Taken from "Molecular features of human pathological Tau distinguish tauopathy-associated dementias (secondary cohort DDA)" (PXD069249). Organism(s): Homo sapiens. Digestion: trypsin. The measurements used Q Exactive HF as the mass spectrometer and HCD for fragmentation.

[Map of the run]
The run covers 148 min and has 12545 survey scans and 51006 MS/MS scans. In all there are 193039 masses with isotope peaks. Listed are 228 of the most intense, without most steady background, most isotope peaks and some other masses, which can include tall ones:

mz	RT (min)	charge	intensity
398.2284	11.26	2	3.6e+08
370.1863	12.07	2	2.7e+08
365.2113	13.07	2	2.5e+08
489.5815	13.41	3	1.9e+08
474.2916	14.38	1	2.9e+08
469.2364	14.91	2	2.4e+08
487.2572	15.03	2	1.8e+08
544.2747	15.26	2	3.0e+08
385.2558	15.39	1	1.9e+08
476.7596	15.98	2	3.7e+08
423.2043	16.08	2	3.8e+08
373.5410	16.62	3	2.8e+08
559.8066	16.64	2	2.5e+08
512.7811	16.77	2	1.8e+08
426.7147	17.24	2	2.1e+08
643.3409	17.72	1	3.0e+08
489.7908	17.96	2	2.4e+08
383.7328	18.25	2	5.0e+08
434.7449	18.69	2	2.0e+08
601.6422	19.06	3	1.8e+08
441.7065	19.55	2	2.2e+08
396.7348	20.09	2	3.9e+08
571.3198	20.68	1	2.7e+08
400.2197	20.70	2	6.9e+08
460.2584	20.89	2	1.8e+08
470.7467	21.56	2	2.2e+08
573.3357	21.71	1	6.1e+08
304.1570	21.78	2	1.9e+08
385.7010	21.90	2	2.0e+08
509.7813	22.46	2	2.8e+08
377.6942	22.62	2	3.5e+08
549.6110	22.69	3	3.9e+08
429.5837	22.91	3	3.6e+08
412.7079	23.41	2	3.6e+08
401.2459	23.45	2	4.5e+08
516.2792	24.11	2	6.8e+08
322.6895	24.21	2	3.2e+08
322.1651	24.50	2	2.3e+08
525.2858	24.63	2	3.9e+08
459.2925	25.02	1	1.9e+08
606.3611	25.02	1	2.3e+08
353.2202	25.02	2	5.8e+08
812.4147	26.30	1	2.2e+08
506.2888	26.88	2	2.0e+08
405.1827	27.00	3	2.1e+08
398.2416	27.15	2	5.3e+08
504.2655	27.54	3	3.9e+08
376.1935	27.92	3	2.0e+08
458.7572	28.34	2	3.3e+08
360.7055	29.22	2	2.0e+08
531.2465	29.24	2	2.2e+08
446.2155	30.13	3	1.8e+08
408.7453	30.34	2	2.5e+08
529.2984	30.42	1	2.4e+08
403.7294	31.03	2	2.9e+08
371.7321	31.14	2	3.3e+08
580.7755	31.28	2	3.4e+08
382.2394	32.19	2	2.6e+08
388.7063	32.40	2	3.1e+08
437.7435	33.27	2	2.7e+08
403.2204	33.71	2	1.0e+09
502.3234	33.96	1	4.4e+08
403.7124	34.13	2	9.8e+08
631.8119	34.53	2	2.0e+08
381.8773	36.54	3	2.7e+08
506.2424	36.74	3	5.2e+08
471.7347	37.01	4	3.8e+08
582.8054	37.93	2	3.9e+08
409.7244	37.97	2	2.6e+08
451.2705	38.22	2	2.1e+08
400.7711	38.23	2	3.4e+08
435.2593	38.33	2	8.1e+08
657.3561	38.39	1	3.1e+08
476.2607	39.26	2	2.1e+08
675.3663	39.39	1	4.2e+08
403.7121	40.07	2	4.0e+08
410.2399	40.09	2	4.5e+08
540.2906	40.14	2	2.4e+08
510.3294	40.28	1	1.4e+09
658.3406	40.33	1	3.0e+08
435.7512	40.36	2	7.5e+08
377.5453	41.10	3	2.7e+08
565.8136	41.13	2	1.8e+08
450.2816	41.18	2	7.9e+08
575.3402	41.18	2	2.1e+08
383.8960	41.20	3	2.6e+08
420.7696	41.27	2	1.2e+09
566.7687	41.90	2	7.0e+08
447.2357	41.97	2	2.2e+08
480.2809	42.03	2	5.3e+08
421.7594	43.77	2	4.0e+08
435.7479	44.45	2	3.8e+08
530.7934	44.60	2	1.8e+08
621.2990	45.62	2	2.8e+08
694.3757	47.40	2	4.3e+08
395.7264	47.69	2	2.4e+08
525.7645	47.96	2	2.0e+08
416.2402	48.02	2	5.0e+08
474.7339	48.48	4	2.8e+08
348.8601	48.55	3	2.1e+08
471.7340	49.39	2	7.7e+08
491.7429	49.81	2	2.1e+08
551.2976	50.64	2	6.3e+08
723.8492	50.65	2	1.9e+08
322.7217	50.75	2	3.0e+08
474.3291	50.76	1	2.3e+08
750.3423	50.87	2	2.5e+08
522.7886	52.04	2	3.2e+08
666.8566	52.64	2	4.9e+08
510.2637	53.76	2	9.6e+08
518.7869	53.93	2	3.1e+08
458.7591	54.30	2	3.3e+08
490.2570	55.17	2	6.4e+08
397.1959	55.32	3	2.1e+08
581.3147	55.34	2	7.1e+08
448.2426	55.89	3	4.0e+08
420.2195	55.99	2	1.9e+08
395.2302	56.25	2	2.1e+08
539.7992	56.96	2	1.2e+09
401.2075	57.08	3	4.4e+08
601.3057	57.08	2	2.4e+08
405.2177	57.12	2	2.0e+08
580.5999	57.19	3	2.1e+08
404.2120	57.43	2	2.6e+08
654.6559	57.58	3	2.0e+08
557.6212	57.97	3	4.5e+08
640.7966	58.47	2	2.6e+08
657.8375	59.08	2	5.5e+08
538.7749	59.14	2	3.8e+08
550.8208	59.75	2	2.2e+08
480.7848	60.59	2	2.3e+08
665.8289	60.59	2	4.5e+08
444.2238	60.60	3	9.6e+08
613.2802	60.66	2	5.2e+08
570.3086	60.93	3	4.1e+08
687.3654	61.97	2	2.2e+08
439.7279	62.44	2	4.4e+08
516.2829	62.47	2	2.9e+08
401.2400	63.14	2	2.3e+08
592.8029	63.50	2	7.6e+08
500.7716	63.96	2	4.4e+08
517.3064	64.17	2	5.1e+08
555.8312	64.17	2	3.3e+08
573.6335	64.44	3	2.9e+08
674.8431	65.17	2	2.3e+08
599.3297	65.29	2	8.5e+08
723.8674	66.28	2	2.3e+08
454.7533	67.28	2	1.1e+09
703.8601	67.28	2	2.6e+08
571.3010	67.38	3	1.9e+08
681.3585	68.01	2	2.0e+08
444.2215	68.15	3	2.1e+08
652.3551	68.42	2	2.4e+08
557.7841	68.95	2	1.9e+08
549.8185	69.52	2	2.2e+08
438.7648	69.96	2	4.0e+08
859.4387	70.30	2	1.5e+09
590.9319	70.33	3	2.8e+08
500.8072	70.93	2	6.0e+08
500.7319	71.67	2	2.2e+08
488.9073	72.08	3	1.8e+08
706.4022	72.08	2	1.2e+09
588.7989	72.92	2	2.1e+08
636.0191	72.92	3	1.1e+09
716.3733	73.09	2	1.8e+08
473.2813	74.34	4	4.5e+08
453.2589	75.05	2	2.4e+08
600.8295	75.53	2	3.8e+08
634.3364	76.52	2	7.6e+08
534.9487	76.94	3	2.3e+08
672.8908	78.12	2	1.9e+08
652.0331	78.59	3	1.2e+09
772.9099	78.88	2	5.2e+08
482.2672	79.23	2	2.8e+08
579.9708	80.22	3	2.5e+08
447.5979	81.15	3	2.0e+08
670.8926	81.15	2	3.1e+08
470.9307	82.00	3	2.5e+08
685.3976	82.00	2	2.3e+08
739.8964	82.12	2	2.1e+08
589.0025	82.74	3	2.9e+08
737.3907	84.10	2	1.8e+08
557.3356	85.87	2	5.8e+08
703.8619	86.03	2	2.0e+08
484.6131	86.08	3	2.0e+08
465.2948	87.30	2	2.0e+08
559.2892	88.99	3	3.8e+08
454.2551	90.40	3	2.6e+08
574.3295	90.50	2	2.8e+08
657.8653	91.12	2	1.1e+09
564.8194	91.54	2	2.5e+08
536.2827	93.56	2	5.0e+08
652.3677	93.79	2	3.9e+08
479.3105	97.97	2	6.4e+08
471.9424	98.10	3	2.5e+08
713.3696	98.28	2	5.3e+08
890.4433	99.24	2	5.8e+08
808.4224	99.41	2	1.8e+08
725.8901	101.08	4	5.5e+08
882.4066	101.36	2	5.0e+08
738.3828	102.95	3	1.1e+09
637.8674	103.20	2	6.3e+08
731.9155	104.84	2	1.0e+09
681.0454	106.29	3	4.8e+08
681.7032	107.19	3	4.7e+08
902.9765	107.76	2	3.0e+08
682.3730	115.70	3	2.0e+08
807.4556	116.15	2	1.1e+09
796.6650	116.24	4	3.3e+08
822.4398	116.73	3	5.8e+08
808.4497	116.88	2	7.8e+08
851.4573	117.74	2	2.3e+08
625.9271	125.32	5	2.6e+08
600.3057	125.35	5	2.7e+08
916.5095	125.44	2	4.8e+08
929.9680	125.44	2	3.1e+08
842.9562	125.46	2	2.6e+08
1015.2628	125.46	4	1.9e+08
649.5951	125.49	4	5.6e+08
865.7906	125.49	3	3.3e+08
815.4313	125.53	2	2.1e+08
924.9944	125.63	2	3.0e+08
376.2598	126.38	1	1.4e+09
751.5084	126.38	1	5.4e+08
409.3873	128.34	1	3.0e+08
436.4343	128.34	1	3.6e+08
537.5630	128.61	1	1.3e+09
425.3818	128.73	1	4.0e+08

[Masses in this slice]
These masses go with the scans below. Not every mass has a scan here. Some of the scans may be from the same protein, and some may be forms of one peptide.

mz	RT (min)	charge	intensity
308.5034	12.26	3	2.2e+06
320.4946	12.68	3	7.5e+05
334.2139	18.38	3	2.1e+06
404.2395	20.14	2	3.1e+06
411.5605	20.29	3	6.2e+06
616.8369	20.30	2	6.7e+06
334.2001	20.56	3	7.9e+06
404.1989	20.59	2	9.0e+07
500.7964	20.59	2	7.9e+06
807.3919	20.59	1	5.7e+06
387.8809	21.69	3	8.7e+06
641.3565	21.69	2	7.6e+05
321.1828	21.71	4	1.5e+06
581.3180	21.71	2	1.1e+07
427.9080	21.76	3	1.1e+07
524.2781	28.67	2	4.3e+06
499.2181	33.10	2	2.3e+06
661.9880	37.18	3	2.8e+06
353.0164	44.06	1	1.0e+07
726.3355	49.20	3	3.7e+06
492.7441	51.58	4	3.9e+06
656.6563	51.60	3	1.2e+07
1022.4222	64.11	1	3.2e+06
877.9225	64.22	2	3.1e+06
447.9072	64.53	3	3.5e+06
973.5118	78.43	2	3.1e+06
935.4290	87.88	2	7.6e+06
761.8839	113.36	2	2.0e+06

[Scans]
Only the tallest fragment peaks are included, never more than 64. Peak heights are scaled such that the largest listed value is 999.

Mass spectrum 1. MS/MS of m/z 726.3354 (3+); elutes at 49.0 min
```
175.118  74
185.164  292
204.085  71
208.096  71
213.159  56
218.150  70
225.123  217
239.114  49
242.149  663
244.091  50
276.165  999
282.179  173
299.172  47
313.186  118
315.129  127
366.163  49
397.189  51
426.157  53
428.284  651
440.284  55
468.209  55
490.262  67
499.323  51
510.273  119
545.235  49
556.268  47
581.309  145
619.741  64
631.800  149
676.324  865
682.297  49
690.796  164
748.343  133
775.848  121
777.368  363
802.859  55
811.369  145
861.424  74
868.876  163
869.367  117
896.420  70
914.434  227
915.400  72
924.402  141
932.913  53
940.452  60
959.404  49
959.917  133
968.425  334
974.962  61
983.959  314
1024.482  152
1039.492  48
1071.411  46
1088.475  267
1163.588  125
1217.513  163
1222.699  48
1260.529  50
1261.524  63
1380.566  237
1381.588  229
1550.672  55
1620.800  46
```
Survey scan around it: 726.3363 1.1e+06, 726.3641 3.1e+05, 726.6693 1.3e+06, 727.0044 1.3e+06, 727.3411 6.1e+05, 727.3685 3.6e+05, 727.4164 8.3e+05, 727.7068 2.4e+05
Top hit: LQAQDAGIYEC(+71.04)HTPSTDTR (prob. 0.99)
Explained peaks: 175.118 (y1); 225.123 (b2-17); 239.114 (int HT); 242.149 (b2); 244.091 (int QD); 276.165 (y2); 313.186 (b3); 315.129 (int AQD); 556.268 (b5); 676.324 (y6); 690.796 (y11^2); 775.848 (y13^2); 777.368 (y7); 802.859 (y14-17^2); 811.369 (y14^2); 868.876 (y15^2); 896.420 (y8-18); 914.434 (y8); 924.402 (y16-17^2); 932.913 (y16^2); 959.404 (y17-18^2); 959.917 (y17-17^2); 968.425 (y17^2); 1088.475 (y9); 1217.513 (y10); 1380.566 (y11); 1550.672 (y13)

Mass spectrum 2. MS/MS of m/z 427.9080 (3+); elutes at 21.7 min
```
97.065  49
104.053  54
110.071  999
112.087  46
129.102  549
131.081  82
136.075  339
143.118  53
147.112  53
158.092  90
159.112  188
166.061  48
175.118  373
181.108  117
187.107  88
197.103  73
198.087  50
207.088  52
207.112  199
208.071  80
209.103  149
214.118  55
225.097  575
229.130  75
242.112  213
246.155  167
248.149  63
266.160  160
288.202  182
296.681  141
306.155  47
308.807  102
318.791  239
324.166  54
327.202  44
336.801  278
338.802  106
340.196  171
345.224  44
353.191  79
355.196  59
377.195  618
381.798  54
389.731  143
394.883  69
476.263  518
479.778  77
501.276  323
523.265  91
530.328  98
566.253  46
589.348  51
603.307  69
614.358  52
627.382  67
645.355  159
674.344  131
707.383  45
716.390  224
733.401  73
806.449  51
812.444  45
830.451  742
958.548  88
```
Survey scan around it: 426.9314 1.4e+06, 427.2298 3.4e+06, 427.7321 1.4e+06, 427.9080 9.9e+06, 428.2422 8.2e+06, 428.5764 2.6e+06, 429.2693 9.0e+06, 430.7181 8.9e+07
Top hit: VSHKPSGLVMAR (prob. 0.99)
Explained peaks: 104.053 (imm. M); 110.071 (imm. H); 112.087 (imm. R-17); 158.092 (y1-17); 159.112 (a2); 175.118 (y1); 187.107 (b2); 197.103 (int SH-28); 207.088 (int SH-18); 225.097 (int SH); 229.130 (y2-17); 242.112 (int PSG); 246.155 (y2); 266.160 (int HK); 306.155 (b3-18); 324.166 (b3); 353.191 (int SHK); 355.196 (int PSGL); 377.195 (y3); 394.883 (y11^3); 476.263 (y4); 479.778 (y9^2); 589.348 (y5); 733.401 (y7); 806.449 (b8); 812.444 (y8-18); 830.451 (y8); 958.548 (y9)

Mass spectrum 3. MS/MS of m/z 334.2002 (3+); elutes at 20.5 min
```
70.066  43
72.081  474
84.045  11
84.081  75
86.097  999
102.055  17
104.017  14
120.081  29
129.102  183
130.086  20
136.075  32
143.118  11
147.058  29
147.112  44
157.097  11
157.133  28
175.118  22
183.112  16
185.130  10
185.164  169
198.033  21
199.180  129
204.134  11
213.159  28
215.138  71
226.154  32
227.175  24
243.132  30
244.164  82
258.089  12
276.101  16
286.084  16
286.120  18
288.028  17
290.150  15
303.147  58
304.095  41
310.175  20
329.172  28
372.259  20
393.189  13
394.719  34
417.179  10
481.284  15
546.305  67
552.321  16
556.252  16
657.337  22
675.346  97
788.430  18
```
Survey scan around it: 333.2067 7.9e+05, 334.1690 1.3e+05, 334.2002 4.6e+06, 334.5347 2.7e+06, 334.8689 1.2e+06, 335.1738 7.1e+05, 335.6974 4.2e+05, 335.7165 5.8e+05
Top hit: VIIEC(+71.04)KPK (prob. 0.99)
Explained peaks: 70.066 (imm. P); 72.081 (imm. V); 84.045 (imm. E-18); 84.081 (imm. K-17); 86.097 (imm. L/I); 102.055 (imm. E); 129.102 (y1-18); 130.086 (y1-17); 147.112 (y1); 185.164 (a2); 199.180 (int II-28); 213.159 (b2); 215.138 (int IE-28); 226.154 (y2-18); 227.175 (int II); 243.132 (int IE); 244.164 (y2); 276.101 (int EC(+71.04)-28); 286.084 (int EC(+71.04)-18); 303.147 (int C(+71.04)K); 304.095 (int EC(+71.04)); 329.172 (y5-18^2); 372.259 (y3); 394.719 (y6^2); 417.179 (int IEC(+71.04)); 546.305 (y4); 657.337 (y5-18); 675.346 (y5); 788.430 (y6)

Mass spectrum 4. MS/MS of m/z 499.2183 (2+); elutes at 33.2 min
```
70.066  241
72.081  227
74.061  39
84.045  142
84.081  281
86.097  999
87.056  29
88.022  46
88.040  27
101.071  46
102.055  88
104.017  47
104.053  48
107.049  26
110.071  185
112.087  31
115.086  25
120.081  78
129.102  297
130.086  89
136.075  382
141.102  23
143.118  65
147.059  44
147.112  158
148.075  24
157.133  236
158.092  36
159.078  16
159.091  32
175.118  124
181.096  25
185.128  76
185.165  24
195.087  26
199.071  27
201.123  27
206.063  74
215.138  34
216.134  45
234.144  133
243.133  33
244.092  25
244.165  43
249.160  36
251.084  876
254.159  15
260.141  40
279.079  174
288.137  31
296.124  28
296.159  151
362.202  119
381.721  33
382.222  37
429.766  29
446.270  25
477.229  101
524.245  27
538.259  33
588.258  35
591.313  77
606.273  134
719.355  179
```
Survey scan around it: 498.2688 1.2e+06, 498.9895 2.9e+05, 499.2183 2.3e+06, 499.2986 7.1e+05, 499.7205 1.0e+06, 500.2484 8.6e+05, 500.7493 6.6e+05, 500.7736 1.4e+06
Top hit: M(+15.99)MLQEC(+71.04)R (prob. 0.55) / MM(+15.99)LQEC(+71.04)R (prob. 0.25)
Too few site-determining ions to place the modification firmly.
Explained peaks (top candidate): 84.045 (imm. E-18); 86.097 (imm. L/I); 101.071 (imm. Q); 102.055 (imm. E); 104.053 (imm. M); 112.087 (imm. R-17); 158.092 (y1-17); 175.118 (y1); 251.084 (a2); 279.079 (b2); 588.258 (y4-18); 606.273 (y4); 719.355 (y5)

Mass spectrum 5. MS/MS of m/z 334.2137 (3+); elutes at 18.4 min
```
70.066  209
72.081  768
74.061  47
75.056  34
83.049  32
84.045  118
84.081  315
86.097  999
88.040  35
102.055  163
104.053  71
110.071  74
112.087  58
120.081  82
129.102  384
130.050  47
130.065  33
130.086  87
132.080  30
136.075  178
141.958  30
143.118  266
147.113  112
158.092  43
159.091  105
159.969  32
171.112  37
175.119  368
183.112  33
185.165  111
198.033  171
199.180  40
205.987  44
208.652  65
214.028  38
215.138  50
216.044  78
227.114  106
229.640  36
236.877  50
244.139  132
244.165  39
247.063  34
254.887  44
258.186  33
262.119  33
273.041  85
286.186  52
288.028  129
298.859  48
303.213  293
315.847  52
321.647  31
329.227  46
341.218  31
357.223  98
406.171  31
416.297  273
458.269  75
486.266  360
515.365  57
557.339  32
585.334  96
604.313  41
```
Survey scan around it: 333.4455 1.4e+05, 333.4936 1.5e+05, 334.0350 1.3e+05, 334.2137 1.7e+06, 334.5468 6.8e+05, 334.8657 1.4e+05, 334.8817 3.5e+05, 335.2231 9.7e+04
Top hit: SRIEVLKR (prob. 0.99)
Explained peaks: 72.081 (imm. V); 84.045 (imm. E-18); 84.081 (imm. K-17); 86.097 (imm. L/I); 102.055 (imm. E); 112.087 (imm. R-17); 158.092 (y1-17); 175.119 (y1); 208.652 (y3^2); 227.114 (b2-17); 244.139 (b2); 258.186 (y4^2); 286.186 (y2-17); 303.213 (y2); 329.227 (a3); 357.223 (b3); 416.297 (y3); 458.269 (a4); 486.266 (b4); 515.365 (y4); 557.339 (a5); 585.334 (b5)

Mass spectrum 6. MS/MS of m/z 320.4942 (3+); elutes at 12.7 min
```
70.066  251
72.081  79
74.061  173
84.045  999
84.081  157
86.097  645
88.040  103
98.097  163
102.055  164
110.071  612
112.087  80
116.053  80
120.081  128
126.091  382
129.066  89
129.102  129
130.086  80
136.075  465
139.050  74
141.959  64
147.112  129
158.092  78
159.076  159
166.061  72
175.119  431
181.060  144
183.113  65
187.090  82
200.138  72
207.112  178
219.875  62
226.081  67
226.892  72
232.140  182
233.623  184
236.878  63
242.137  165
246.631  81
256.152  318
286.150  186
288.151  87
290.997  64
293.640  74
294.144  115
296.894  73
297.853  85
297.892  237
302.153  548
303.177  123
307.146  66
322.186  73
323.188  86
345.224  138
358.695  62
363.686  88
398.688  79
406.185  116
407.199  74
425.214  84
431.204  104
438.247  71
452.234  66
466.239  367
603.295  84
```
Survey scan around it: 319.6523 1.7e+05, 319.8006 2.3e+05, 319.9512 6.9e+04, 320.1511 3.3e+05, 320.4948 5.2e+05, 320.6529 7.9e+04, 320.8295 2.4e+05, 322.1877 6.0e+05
Top hit: ENIHYQR (prob. 0.99)
Explained peaks: 84.045 (imm. E-18); 86.097 (imm. L/I); 102.055 (a1); 110.071 (imm. H); 112.087 (imm. R-17); 136.075 (imm. Y); 158.092 (y1-17); 175.119 (y1); 226.081 (b2-18); 233.623 (y3^2); 286.150 (y2-17); 293.640 (y4-17^2); 302.153 (y4^2); 303.177 (y2); 358.695 (y5^2); 407.199 (y6-17^2); 466.239 (y3); 603.295 (y4)

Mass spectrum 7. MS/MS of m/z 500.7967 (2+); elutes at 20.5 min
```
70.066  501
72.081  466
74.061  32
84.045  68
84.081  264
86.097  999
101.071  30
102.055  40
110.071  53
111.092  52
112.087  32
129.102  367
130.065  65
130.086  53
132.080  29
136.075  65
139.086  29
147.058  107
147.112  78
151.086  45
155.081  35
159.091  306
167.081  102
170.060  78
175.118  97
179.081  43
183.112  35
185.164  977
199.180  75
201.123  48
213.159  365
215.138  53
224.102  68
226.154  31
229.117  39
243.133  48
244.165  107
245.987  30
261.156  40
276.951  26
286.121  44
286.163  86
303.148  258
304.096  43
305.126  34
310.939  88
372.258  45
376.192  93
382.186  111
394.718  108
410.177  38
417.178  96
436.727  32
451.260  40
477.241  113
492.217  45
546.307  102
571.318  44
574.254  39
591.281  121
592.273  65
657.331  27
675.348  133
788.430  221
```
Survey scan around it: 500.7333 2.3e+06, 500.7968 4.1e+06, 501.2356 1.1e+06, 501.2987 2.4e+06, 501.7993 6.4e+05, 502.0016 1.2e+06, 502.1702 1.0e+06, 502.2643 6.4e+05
The same neutral mass as scan 3, at another charge and at about the same time. Recurring here: that scan's b2, y1, y2, y3, y4, y5, y6 and y6^2.
Top hit: VIIEC(+71.04)KPK (prob. 0.99)
Explained peaks: 70.066 (imm. P); 72.081 (imm. V); 84.045 (imm. E-18); 84.081 (imm. K-17); 86.097 (imm. L/I); 102.055 (imm. E); 129.102 (y1-18); 130.086 (y1-17); 147.112 (y1); 185.164 (a2); 213.159 (b2); 215.138 (int IE-28); 226.154 (y2-18); 243.133 (int IE); 244.165 (y2); 303.148 (int C(+71.04)K); 304.096 (int EC(+71.04)); 372.258 (y3); 394.718 (y6^2); 417.178 (int IEC(+71.04)); 451.260 (y7^2); 546.307 (y4); 657.331 (y5-18); 675.348 (y5); 788.430 (y6)

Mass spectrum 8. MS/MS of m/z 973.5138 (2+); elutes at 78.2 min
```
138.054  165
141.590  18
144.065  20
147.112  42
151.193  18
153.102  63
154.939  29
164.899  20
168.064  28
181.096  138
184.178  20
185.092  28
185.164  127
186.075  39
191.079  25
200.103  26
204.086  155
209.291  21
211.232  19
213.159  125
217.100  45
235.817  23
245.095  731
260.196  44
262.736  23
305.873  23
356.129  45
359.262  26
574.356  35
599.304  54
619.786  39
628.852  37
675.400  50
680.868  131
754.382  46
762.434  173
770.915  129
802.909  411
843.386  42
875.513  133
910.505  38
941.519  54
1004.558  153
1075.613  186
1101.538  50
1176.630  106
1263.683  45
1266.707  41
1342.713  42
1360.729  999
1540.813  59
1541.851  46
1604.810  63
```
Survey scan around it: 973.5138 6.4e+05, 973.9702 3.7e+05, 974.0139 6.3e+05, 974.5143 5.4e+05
Top hit: VLEPM(+15.99)PSTAEISTSGAVLK (prob. 0.99)
Explained peaks: 147.112 (y1); 185.092 (int PS); 185.164 (a2); 213.159 (b2); 217.100 (int PM(+15.99)-28); 245.095 (int PM(+15.99)); 260.196 (y2); 359.262 (y3); 574.356 (y6); 599.304 (int PSTAEI); 675.400 (y7); 680.868 (y14^2); 754.382 (y15^2); 762.434 (y8); 770.915 (y16-64^2); 802.909 (y16^2); 875.513 (y9); 1004.558 (y10); 1176.630 (y12); 1263.683 (y13); 1342.713 (y14-18); 1360.729 (y14); 1540.813 (y16-64); 1604.810 (y16)

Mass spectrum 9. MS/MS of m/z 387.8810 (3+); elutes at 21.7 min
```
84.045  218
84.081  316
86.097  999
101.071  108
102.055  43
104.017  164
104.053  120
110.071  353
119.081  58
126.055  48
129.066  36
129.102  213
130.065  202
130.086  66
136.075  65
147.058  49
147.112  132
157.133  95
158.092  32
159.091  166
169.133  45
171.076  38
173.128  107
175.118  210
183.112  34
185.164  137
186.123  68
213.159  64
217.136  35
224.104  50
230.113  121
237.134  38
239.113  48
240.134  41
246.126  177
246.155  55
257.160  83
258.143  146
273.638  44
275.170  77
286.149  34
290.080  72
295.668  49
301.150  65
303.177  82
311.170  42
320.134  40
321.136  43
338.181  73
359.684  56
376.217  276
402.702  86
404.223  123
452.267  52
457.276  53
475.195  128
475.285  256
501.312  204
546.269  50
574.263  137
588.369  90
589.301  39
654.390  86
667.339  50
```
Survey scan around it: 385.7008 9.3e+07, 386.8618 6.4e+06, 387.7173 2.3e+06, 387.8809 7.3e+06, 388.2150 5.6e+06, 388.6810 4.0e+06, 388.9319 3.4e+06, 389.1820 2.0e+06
Top hit: GKDCAVIVTQK (prob. 0.99)
Explained peaks: 84.045 (imm. Q-17); 84.081 (imm. K-17); 86.097 (imm. L/I); 101.071 (imm. Q); 129.102 (y1-18); 130.086 (y1-17); 147.112 (y1); 186.123 (b2); 257.160 (y2-18); 258.143 (y2-17); 275.170 (y2); 290.080 (int DCA); 301.150 (b3); 376.217 (y3); 457.276 (y4-18); 475.195 (b5); 475.285 (y4); 546.269 (a6); 574.263 (b6); 588.369 (y5)

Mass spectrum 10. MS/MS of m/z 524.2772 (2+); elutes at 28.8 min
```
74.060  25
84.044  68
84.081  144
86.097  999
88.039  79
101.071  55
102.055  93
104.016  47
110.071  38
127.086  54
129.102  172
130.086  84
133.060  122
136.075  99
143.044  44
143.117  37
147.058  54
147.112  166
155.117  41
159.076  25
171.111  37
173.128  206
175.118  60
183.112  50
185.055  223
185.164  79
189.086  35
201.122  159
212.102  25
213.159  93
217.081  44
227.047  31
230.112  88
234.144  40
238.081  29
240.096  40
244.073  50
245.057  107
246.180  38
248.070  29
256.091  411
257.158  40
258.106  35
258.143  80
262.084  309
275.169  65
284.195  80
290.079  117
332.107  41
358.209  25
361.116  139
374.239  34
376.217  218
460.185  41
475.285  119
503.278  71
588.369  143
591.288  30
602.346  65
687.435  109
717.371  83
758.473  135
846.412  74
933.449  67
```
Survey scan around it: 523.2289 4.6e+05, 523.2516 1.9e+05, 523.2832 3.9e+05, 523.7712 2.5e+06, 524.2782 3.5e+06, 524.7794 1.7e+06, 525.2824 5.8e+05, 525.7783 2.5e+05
Compared with scan 9, this peptide measures about 114.08 Da lighter. The peaks in common include scan 9's y1, y2, y3, y4 and y5. Moved by the same mass: scan 9's b5 to 361.116 (b3 here), b6 to 460.185 (b4 here).
Top hit: DC(+71.04)AVIVTQK (prob. 0.99)
Explained peaks: 74.060 (imm. T); 84.044 (imm. Q-17); 84.081 (imm. K-17); 86.097 (imm. L/I); 88.039 (a1); 101.071 (imm. Q); 129.102 (y1-18); 130.086 (y1-17); 143.117 (int AV-28); 147.112 (y1); 171.111 (int AV); 173.128 (int VT-28); 183.112 (int VT-18); 185.164 (int VI-28); 201.122 (int VT); 212.102 (int TQ-18); 213.159 (int VI); 230.112 (int TQ); 257.158 (y2-18); 258.143 (y2-17); 262.084 (a2); 275.169 (y2); 284.195 (int AVI); 290.079 (b2); 358.209 (y3-18); 361.116 (b3); 376.217 (y3); 460.185 (b4); 475.285 (y4); 588.369 (y5); 687.435 (y6); 758.473 (y7)

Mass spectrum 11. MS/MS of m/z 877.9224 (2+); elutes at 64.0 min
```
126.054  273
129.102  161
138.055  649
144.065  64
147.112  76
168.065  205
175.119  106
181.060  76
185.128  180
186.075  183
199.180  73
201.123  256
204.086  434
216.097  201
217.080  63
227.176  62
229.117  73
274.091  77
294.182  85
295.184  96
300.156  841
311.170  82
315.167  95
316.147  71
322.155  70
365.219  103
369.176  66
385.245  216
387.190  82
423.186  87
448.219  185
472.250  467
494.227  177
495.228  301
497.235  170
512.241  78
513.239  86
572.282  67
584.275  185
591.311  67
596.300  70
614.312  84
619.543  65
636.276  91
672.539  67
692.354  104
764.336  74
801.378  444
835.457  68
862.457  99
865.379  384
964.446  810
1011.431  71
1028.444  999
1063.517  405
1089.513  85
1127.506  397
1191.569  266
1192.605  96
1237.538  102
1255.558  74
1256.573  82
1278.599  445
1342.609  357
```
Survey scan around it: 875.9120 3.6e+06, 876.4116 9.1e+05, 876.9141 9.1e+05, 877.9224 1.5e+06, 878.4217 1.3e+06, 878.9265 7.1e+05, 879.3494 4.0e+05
Top hit: IADISQVYTQNAEM(+15.99)R (prob. 0.99)
Explained peaks: 175.119 (y1); 185.128 (b2); 300.156 (b3); 315.167 (int SQV); 316.147 (int DIS); 322.155 (y2); 636.276 (y5); 764.336 (y6); 801.378 (y7-64); 865.379 (y7); 964.446 (y8-64); 1011.431 (y8-17); 1028.444 (y8); 1063.517 (y9-64); 1127.506 (y9); 1191.569 (y10-64); 1255.558 (y10); 1278.599 (y11-64); 1342.609 (y11)

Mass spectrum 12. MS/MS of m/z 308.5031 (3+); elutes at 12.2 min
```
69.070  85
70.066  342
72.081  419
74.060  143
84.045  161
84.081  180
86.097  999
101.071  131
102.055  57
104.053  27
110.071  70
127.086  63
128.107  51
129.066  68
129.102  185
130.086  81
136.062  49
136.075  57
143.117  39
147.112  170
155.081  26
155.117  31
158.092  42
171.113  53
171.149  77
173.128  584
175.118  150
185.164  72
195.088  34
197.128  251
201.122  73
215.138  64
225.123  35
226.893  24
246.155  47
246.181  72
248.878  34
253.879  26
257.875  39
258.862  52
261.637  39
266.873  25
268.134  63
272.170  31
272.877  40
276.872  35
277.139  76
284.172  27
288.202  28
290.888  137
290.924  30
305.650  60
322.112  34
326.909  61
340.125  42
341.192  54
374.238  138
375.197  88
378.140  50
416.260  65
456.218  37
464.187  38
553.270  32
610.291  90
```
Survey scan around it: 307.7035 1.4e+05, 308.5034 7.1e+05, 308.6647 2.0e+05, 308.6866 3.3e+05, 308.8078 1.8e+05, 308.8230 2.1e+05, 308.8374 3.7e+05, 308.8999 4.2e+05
Top hit: TVIGPDGHK (prob. 0.99)
Explained peaks: 70.066 (imm. P); 72.081 (imm. V); 74.060 (y1^2); 84.081 (imm. K-17); 86.097 (imm. L/I); 110.071 (imm. H); 127.086 (int GP-28); 129.102 (y1-18); 130.086 (y1-17); 143.117 (int IG-28); 147.112 (y1); 155.081 (int GP); 171.113 (int IG); 173.128 (a2); 195.088 (int GH); 201.122 (b2); 268.134 (y5-18^2); 277.139 (y5^2); 284.172 (y2); 305.650 (y6^2); 341.192 (y3); 456.218 (y4); 553.270 (y5); 610.291 (y6)

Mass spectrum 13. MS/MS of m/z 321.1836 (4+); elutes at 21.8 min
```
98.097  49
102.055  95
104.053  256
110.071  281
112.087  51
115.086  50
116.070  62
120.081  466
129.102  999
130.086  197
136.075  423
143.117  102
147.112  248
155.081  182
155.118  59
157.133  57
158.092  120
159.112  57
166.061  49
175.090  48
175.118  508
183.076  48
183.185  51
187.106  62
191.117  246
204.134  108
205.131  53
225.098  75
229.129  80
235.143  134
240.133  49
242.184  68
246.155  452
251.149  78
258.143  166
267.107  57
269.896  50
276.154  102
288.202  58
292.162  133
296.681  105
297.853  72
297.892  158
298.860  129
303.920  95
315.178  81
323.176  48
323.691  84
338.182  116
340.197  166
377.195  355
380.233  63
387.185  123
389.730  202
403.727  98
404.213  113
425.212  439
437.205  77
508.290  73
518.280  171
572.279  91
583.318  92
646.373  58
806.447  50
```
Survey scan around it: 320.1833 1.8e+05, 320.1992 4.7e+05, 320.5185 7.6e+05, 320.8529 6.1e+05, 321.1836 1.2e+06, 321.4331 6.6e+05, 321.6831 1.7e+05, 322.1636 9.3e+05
The same neutral mass as scan 2, at another charge and at about the same time. Shared peaks include that scan's b2, b8, y1, y2 and y3.
Top hit: VSHKPSGLVMAR (prob. 0.99)
Explained peaks: 104.053 (imm. M); 110.071 (imm. H); 112.087 (imm. R-17); 158.092 (y1-17); 159.112 (a2); 175.118 (y1); 187.106 (b2); 229.129 (y2-17); 240.133 (int SGL-18); 246.155 (y2); 258.143 (int SGL); 315.178 (y6-17^2); 323.691 (y6^2); 338.182 (b7-18^2); 377.195 (y3); 403.727 (b8^2); 646.373 (y6); 806.447 (b8)

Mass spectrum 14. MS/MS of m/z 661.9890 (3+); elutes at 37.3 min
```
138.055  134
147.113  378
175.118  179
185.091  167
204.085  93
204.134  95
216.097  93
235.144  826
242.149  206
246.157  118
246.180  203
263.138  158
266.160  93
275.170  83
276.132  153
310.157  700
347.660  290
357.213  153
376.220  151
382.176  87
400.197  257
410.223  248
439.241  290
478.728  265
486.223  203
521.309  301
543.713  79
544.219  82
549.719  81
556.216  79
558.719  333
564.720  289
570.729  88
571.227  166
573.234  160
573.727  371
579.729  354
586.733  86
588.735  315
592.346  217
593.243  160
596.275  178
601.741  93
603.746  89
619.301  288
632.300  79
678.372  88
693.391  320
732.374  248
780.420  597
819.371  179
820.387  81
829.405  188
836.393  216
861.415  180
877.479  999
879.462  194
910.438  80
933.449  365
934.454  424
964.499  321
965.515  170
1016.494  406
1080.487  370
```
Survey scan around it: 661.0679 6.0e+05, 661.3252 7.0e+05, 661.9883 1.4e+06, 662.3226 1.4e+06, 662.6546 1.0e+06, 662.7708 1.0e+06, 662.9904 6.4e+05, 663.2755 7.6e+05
Top hit: YVHKDETM(+15.99)SPSTAFQVK (prob. 0.99)
Explained peaks: 147.113 (y1); 235.144 (a2); 246.180 (y2); 263.138 (b2); 357.213 (y3-17); 400.197 (b3); 439.241 (y8^2); 521.309 (y4); 592.346 (y5); 632.300 (int PSTAFQ); 693.391 (y6); 780.420 (y7); 829.405 (y15-64^2); 861.415 (y15^2); 877.479 (y8); 964.499 (y9)

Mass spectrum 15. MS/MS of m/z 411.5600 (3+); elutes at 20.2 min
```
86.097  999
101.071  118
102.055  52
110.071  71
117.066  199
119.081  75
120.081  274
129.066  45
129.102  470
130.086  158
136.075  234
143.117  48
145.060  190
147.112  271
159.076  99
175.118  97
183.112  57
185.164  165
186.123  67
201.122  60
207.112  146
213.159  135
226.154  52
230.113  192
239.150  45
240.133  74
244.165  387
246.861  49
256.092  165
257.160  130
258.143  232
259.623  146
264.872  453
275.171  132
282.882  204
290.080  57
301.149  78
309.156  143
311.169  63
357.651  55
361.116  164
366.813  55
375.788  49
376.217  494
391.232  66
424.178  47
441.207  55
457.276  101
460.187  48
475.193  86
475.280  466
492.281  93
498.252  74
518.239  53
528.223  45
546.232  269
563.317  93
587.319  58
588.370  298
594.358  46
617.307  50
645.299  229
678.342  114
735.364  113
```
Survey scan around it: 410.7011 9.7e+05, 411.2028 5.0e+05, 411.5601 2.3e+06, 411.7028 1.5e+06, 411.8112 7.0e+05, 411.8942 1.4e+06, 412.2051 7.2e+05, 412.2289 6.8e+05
Compared with scan 9, this peptide measures about 71.04 Da heavier. The peaks in common include scan 9's b2, b3, y1, y2, y3, y4 and y5. Shifted by that mass: scan 9's b5 to 546.232, b6 to 645.299.
Top hit: GKDC(+71.04)AVIVTQK (prob. 0.99)
Explained peaks: 86.097 (imm. L/I); 101.071 (imm. Q); 129.102 (y1-18); 130.086 (y1-17); 147.112 (y1); 186.123 (b2); 257.160 (y2-18); 258.143 (y2-17); 275.171 (y2); 301.149 (b3); 361.116 (int DC(+71.04)A); 376.217 (y3); 457.276 (y4-18); 460.187 (int DC(+71.04)AV); 475.193 (b4); 475.280 (y4); 518.239 (a5); 528.223 (b5-18); 546.232 (b5); 588.370 (y5); 617.307 (a6); 645.299 (b6)
Likely also present: SGDATFPK/2 at m/z 411.70, with 145.060 (b2); 244.165 (y2); 391.232 (y3); 492.281 (y4); 563.317 (y5); 678.342 (y6); 735.364 (y7)

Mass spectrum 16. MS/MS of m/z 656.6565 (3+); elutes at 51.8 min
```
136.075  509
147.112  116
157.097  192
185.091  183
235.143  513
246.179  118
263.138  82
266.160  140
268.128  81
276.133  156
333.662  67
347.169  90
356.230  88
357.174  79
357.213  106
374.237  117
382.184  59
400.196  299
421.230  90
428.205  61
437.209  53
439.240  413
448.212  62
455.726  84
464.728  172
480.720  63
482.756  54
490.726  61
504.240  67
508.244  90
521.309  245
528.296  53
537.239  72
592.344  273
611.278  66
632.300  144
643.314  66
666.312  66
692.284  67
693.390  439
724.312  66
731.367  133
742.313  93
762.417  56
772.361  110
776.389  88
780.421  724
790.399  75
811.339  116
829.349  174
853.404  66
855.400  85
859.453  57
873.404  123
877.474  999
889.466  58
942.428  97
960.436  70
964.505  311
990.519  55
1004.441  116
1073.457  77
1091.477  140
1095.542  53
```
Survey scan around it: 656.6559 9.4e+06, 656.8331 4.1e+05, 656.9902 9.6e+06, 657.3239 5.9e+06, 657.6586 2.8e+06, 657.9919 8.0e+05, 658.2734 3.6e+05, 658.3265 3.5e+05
Relative to scan 14, the neutral mass is about 16.00 Da lighter. The peaks in common include scan 14's y2, y4, y5, y6, y7, y8, y8^2 and y9. Moved by the same mass, divided by the ion's charge: that scan's y15^2 to 853.404.
Top hit: YVHKDETMSPSTAFQVK (prob. 0.99)
Explained peaks: 136.075 (imm. Y); 147.112 (y1); 157.097 (int SP-28); 185.091 (int SP); 235.143 (a2); 246.179 (y2); 263.138 (b2); 266.160 (int HK); 276.133 (int FQ); 347.169 (int AFQ); 356.230 (y3-18); 357.174 (int PSTA); 357.213 (y3-17); 374.237 (y3); 382.184 (b3-18); 400.196 (b3); 428.205 (b7-18^2); 437.209 (b7^2); 439.240 (y8^2); 482.756 (y9^2); 504.240 (int PSTAF); 521.309 (y4); 528.296 (b4); 537.239 (b9-18^2); 592.344 (y5); 632.300 (int PSTAFQ); 643.314 (b5); 693.390 (y6); 762.417 (y7-18); 772.361 (b6); 780.421 (y7); 853.404 (y15^2); 855.400 (b7-18); 859.453 (y8-18); 873.404 (b7); 877.474 (y8); 964.505 (y9); 1004.441 (b8); 1073.457 (b9-18); 1091.477 (b9); 1095.542 (y10)

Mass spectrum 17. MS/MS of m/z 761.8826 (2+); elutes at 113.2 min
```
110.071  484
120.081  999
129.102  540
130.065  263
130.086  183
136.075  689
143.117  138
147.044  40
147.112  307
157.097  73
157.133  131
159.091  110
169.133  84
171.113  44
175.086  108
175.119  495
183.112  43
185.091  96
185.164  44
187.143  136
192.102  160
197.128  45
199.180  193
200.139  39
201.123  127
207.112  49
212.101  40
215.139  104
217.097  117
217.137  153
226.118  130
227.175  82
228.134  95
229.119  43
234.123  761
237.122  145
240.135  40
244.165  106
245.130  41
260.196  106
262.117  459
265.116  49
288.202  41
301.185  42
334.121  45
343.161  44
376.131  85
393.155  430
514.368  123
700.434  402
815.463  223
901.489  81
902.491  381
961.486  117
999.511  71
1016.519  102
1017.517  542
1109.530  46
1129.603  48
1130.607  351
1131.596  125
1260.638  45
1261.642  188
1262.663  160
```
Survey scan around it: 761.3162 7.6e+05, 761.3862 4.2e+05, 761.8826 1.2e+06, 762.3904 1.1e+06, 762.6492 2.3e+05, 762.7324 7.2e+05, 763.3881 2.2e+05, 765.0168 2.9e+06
Top hit: NFMLDSN(+0.98)GELLIR (prob. 0.99)
Explained peaks: 120.081 (imm. F); 175.119 (y1); 199.180 (int LL-28); 201.123 (int LD-28); 217.137 (int ML-28); 227.175 (int LL); 229.119 (int LD); 234.123 (a2); 245.130 (int ML); 262.117 (b2); 288.202 (y2); 376.131 (b3-17); 393.155 (b3); 514.368 (y4); 700.434 (y6); 815.463 (y7); 902.491 (y8); 999.511 (y9-18); 1017.517 (y9); 1130.607 (y10); 1261.642 (y11)

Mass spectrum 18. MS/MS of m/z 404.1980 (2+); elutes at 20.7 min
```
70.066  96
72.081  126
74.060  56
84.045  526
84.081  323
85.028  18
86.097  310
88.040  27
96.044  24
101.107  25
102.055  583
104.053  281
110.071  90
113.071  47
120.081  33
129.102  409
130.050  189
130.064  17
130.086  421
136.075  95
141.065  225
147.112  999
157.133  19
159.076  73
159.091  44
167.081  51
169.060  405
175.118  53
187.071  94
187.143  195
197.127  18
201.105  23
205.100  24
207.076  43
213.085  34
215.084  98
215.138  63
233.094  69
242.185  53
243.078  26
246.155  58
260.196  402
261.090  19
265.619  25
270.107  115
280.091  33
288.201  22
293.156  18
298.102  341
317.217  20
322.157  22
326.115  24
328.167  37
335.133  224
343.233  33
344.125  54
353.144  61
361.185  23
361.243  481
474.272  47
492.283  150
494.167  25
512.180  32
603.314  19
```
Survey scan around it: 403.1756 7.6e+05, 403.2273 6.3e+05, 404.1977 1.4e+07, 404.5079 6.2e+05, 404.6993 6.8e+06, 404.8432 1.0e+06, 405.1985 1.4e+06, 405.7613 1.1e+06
Top hit: EGEMTLK (prob. 0.99)
Explained peaks: 74.060 (imm. T); 84.045 (imm. E-18); 84.081 (imm. K-17); 86.097 (imm. L/I); 101.107 (imm. K); 102.055 (a1); 104.053 (imm. M); 129.102 (y1-18); 130.086 (y1-17); 147.112 (y1); 159.076 (a2); 169.060 (b2-18); 187.071 (b2); 187.143 (int TL-28); 197.127 (int TL-18); 205.100 (int MT-28); 215.084 (int MT-18); 215.138 (int TL); 233.094 (int MT); 242.185 (y2-18); 243.078 (int EM-18); 260.196 (y2); 261.090 (int EM); 298.102 (b3-18); 343.233 (y3-18); 361.243 (y3); 474.272 (y4-18); 492.283 (y4); 603.314 (y5-18)

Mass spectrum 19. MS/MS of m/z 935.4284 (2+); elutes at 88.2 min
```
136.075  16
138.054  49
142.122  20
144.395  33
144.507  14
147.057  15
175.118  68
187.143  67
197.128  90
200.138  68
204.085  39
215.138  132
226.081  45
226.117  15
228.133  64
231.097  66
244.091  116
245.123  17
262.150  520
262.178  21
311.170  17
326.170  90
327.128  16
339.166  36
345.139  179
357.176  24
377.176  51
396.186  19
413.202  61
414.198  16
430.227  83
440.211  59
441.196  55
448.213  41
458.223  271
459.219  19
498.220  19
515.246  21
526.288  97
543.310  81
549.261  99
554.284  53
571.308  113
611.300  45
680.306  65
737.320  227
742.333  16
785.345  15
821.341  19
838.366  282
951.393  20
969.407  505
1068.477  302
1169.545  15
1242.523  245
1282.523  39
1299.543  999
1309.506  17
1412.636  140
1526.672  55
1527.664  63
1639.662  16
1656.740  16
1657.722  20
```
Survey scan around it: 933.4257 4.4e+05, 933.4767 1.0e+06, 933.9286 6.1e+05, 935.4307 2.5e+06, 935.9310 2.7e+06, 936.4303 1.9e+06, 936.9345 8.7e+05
Top hit: ITENIGC(+71.04)VMTGMTADSR (prob. 0.99)
Explained peaks: 175.118 (y1); 187.143 (a2); 197.128 (b2-18); 200.138 (int NI-28); 215.138 (b2); 226.081 (int EN-18); 228.133 (int NI); 231.097 (int TE); 244.091 (int EN); 245.123 (y2-17); 262.150 (y2); 326.170 (b3-18); 327.128 (int TEN-18); 339.166 (int ENI-18); 345.139 (int TEN); 357.176 (int ENI); 377.176 (y3); 414.198 (int ENIG); 430.227 (a4); 440.211 (b4-18); 441.196 (b4-17); 448.213 (y4); 458.223 (b4); 543.310 (a5); 549.261 (y5); 554.284 (b5-17); 571.308 (b5); 611.300 (b6-17); 680.306 (y6); 737.320 (y7); 785.345 (b7-17); 821.341 (y8-17); 838.366 (y8); 951.393 (y9-18); 969.407 (y9); 1068.477 (y10); 1242.523 (y11); 1282.523 (y12-17); 1299.543 (y12); 1412.636 (y13); 1526.672 (y14); 1527.664 (y14 iso1)

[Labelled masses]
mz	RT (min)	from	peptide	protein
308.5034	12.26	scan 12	TVIGPDGHK	FGA
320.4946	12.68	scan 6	ENIHYQR	CNTN1
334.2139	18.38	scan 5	SRIEVLKR	FGA
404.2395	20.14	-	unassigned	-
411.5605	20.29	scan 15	GKDC(+71.04)AVIVTQK	PSMA6
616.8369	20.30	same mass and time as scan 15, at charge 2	GKDC(+71.04)AVIVTQK	PSMA6
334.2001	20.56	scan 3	VIIEC(+71.04)KPK	CNTN1
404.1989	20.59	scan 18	EGEMTLK	PSMA4
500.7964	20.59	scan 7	VIIEC(+71.04)KPK	CNTN1
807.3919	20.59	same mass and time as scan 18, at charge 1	EGEMTLK	PSMA4
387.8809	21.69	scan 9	GKDCAVIVTQK	PSMA6
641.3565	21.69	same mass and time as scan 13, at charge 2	VSHKPSGLVMAR	MAP2K1
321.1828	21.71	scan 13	VSHKPSGLVMAR	MAP2K1
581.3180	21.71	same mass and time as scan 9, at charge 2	GKDCAVIVTQK	PSMA6
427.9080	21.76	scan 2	VSHKPSGLVMAR	MAP2K1
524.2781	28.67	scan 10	DC(+71.04)AVIVTQK	PSMA6
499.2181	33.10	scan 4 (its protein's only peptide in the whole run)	M(+15.99)MLQEC(+71.04)R (uncertain)	FAM184B, if the peptide is right (rests on one peptide)
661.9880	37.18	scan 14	YVHKDETM(+15.99)SPSTAFQVK	CNTN1
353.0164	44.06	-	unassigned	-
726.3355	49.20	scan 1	LQAQDAGIYEC(+71.04)HTPSTDTR	IGSF8
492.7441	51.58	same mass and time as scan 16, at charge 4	YVHKDETMSPSTAFQVK	CNTN1
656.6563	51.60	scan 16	YVHKDETMSPSTAFQVK	CNTN1
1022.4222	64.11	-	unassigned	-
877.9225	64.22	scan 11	IADISQVYTQNAEM(+15.99)R	PSMA6
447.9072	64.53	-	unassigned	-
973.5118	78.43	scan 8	VLEPM(+15.99)PSTAEISTSGAVLK	CNTN1
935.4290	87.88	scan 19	ITENIGC(+71.04)VMTGMTADSR	PSMA6
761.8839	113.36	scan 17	NFMLDSN(+0.98)GELLIR	CNTN1

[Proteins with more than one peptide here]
- Scans 3, 6, 7, 8, 14, 16 and 17: 5 peptides of Contactin-1 (CNTN1, Q12860). These scans cover residues 278-296, 432-439, 552-571 and 767-783 of its 1018 residues.
- Scans 5 and 12: 2 peptides of Fibrinogen alpha chain (FGA, P02671). These scans cover residues 136-143 and 468-476 of its 866 residues.
- Scans 9, 10, 11, 15 and 19: 4 peptides of Proteasome subunit alpha type-6 (PSMA6, P60900). These scans cover residues 44-54, 72-88 and 118-132 of its 246 residues.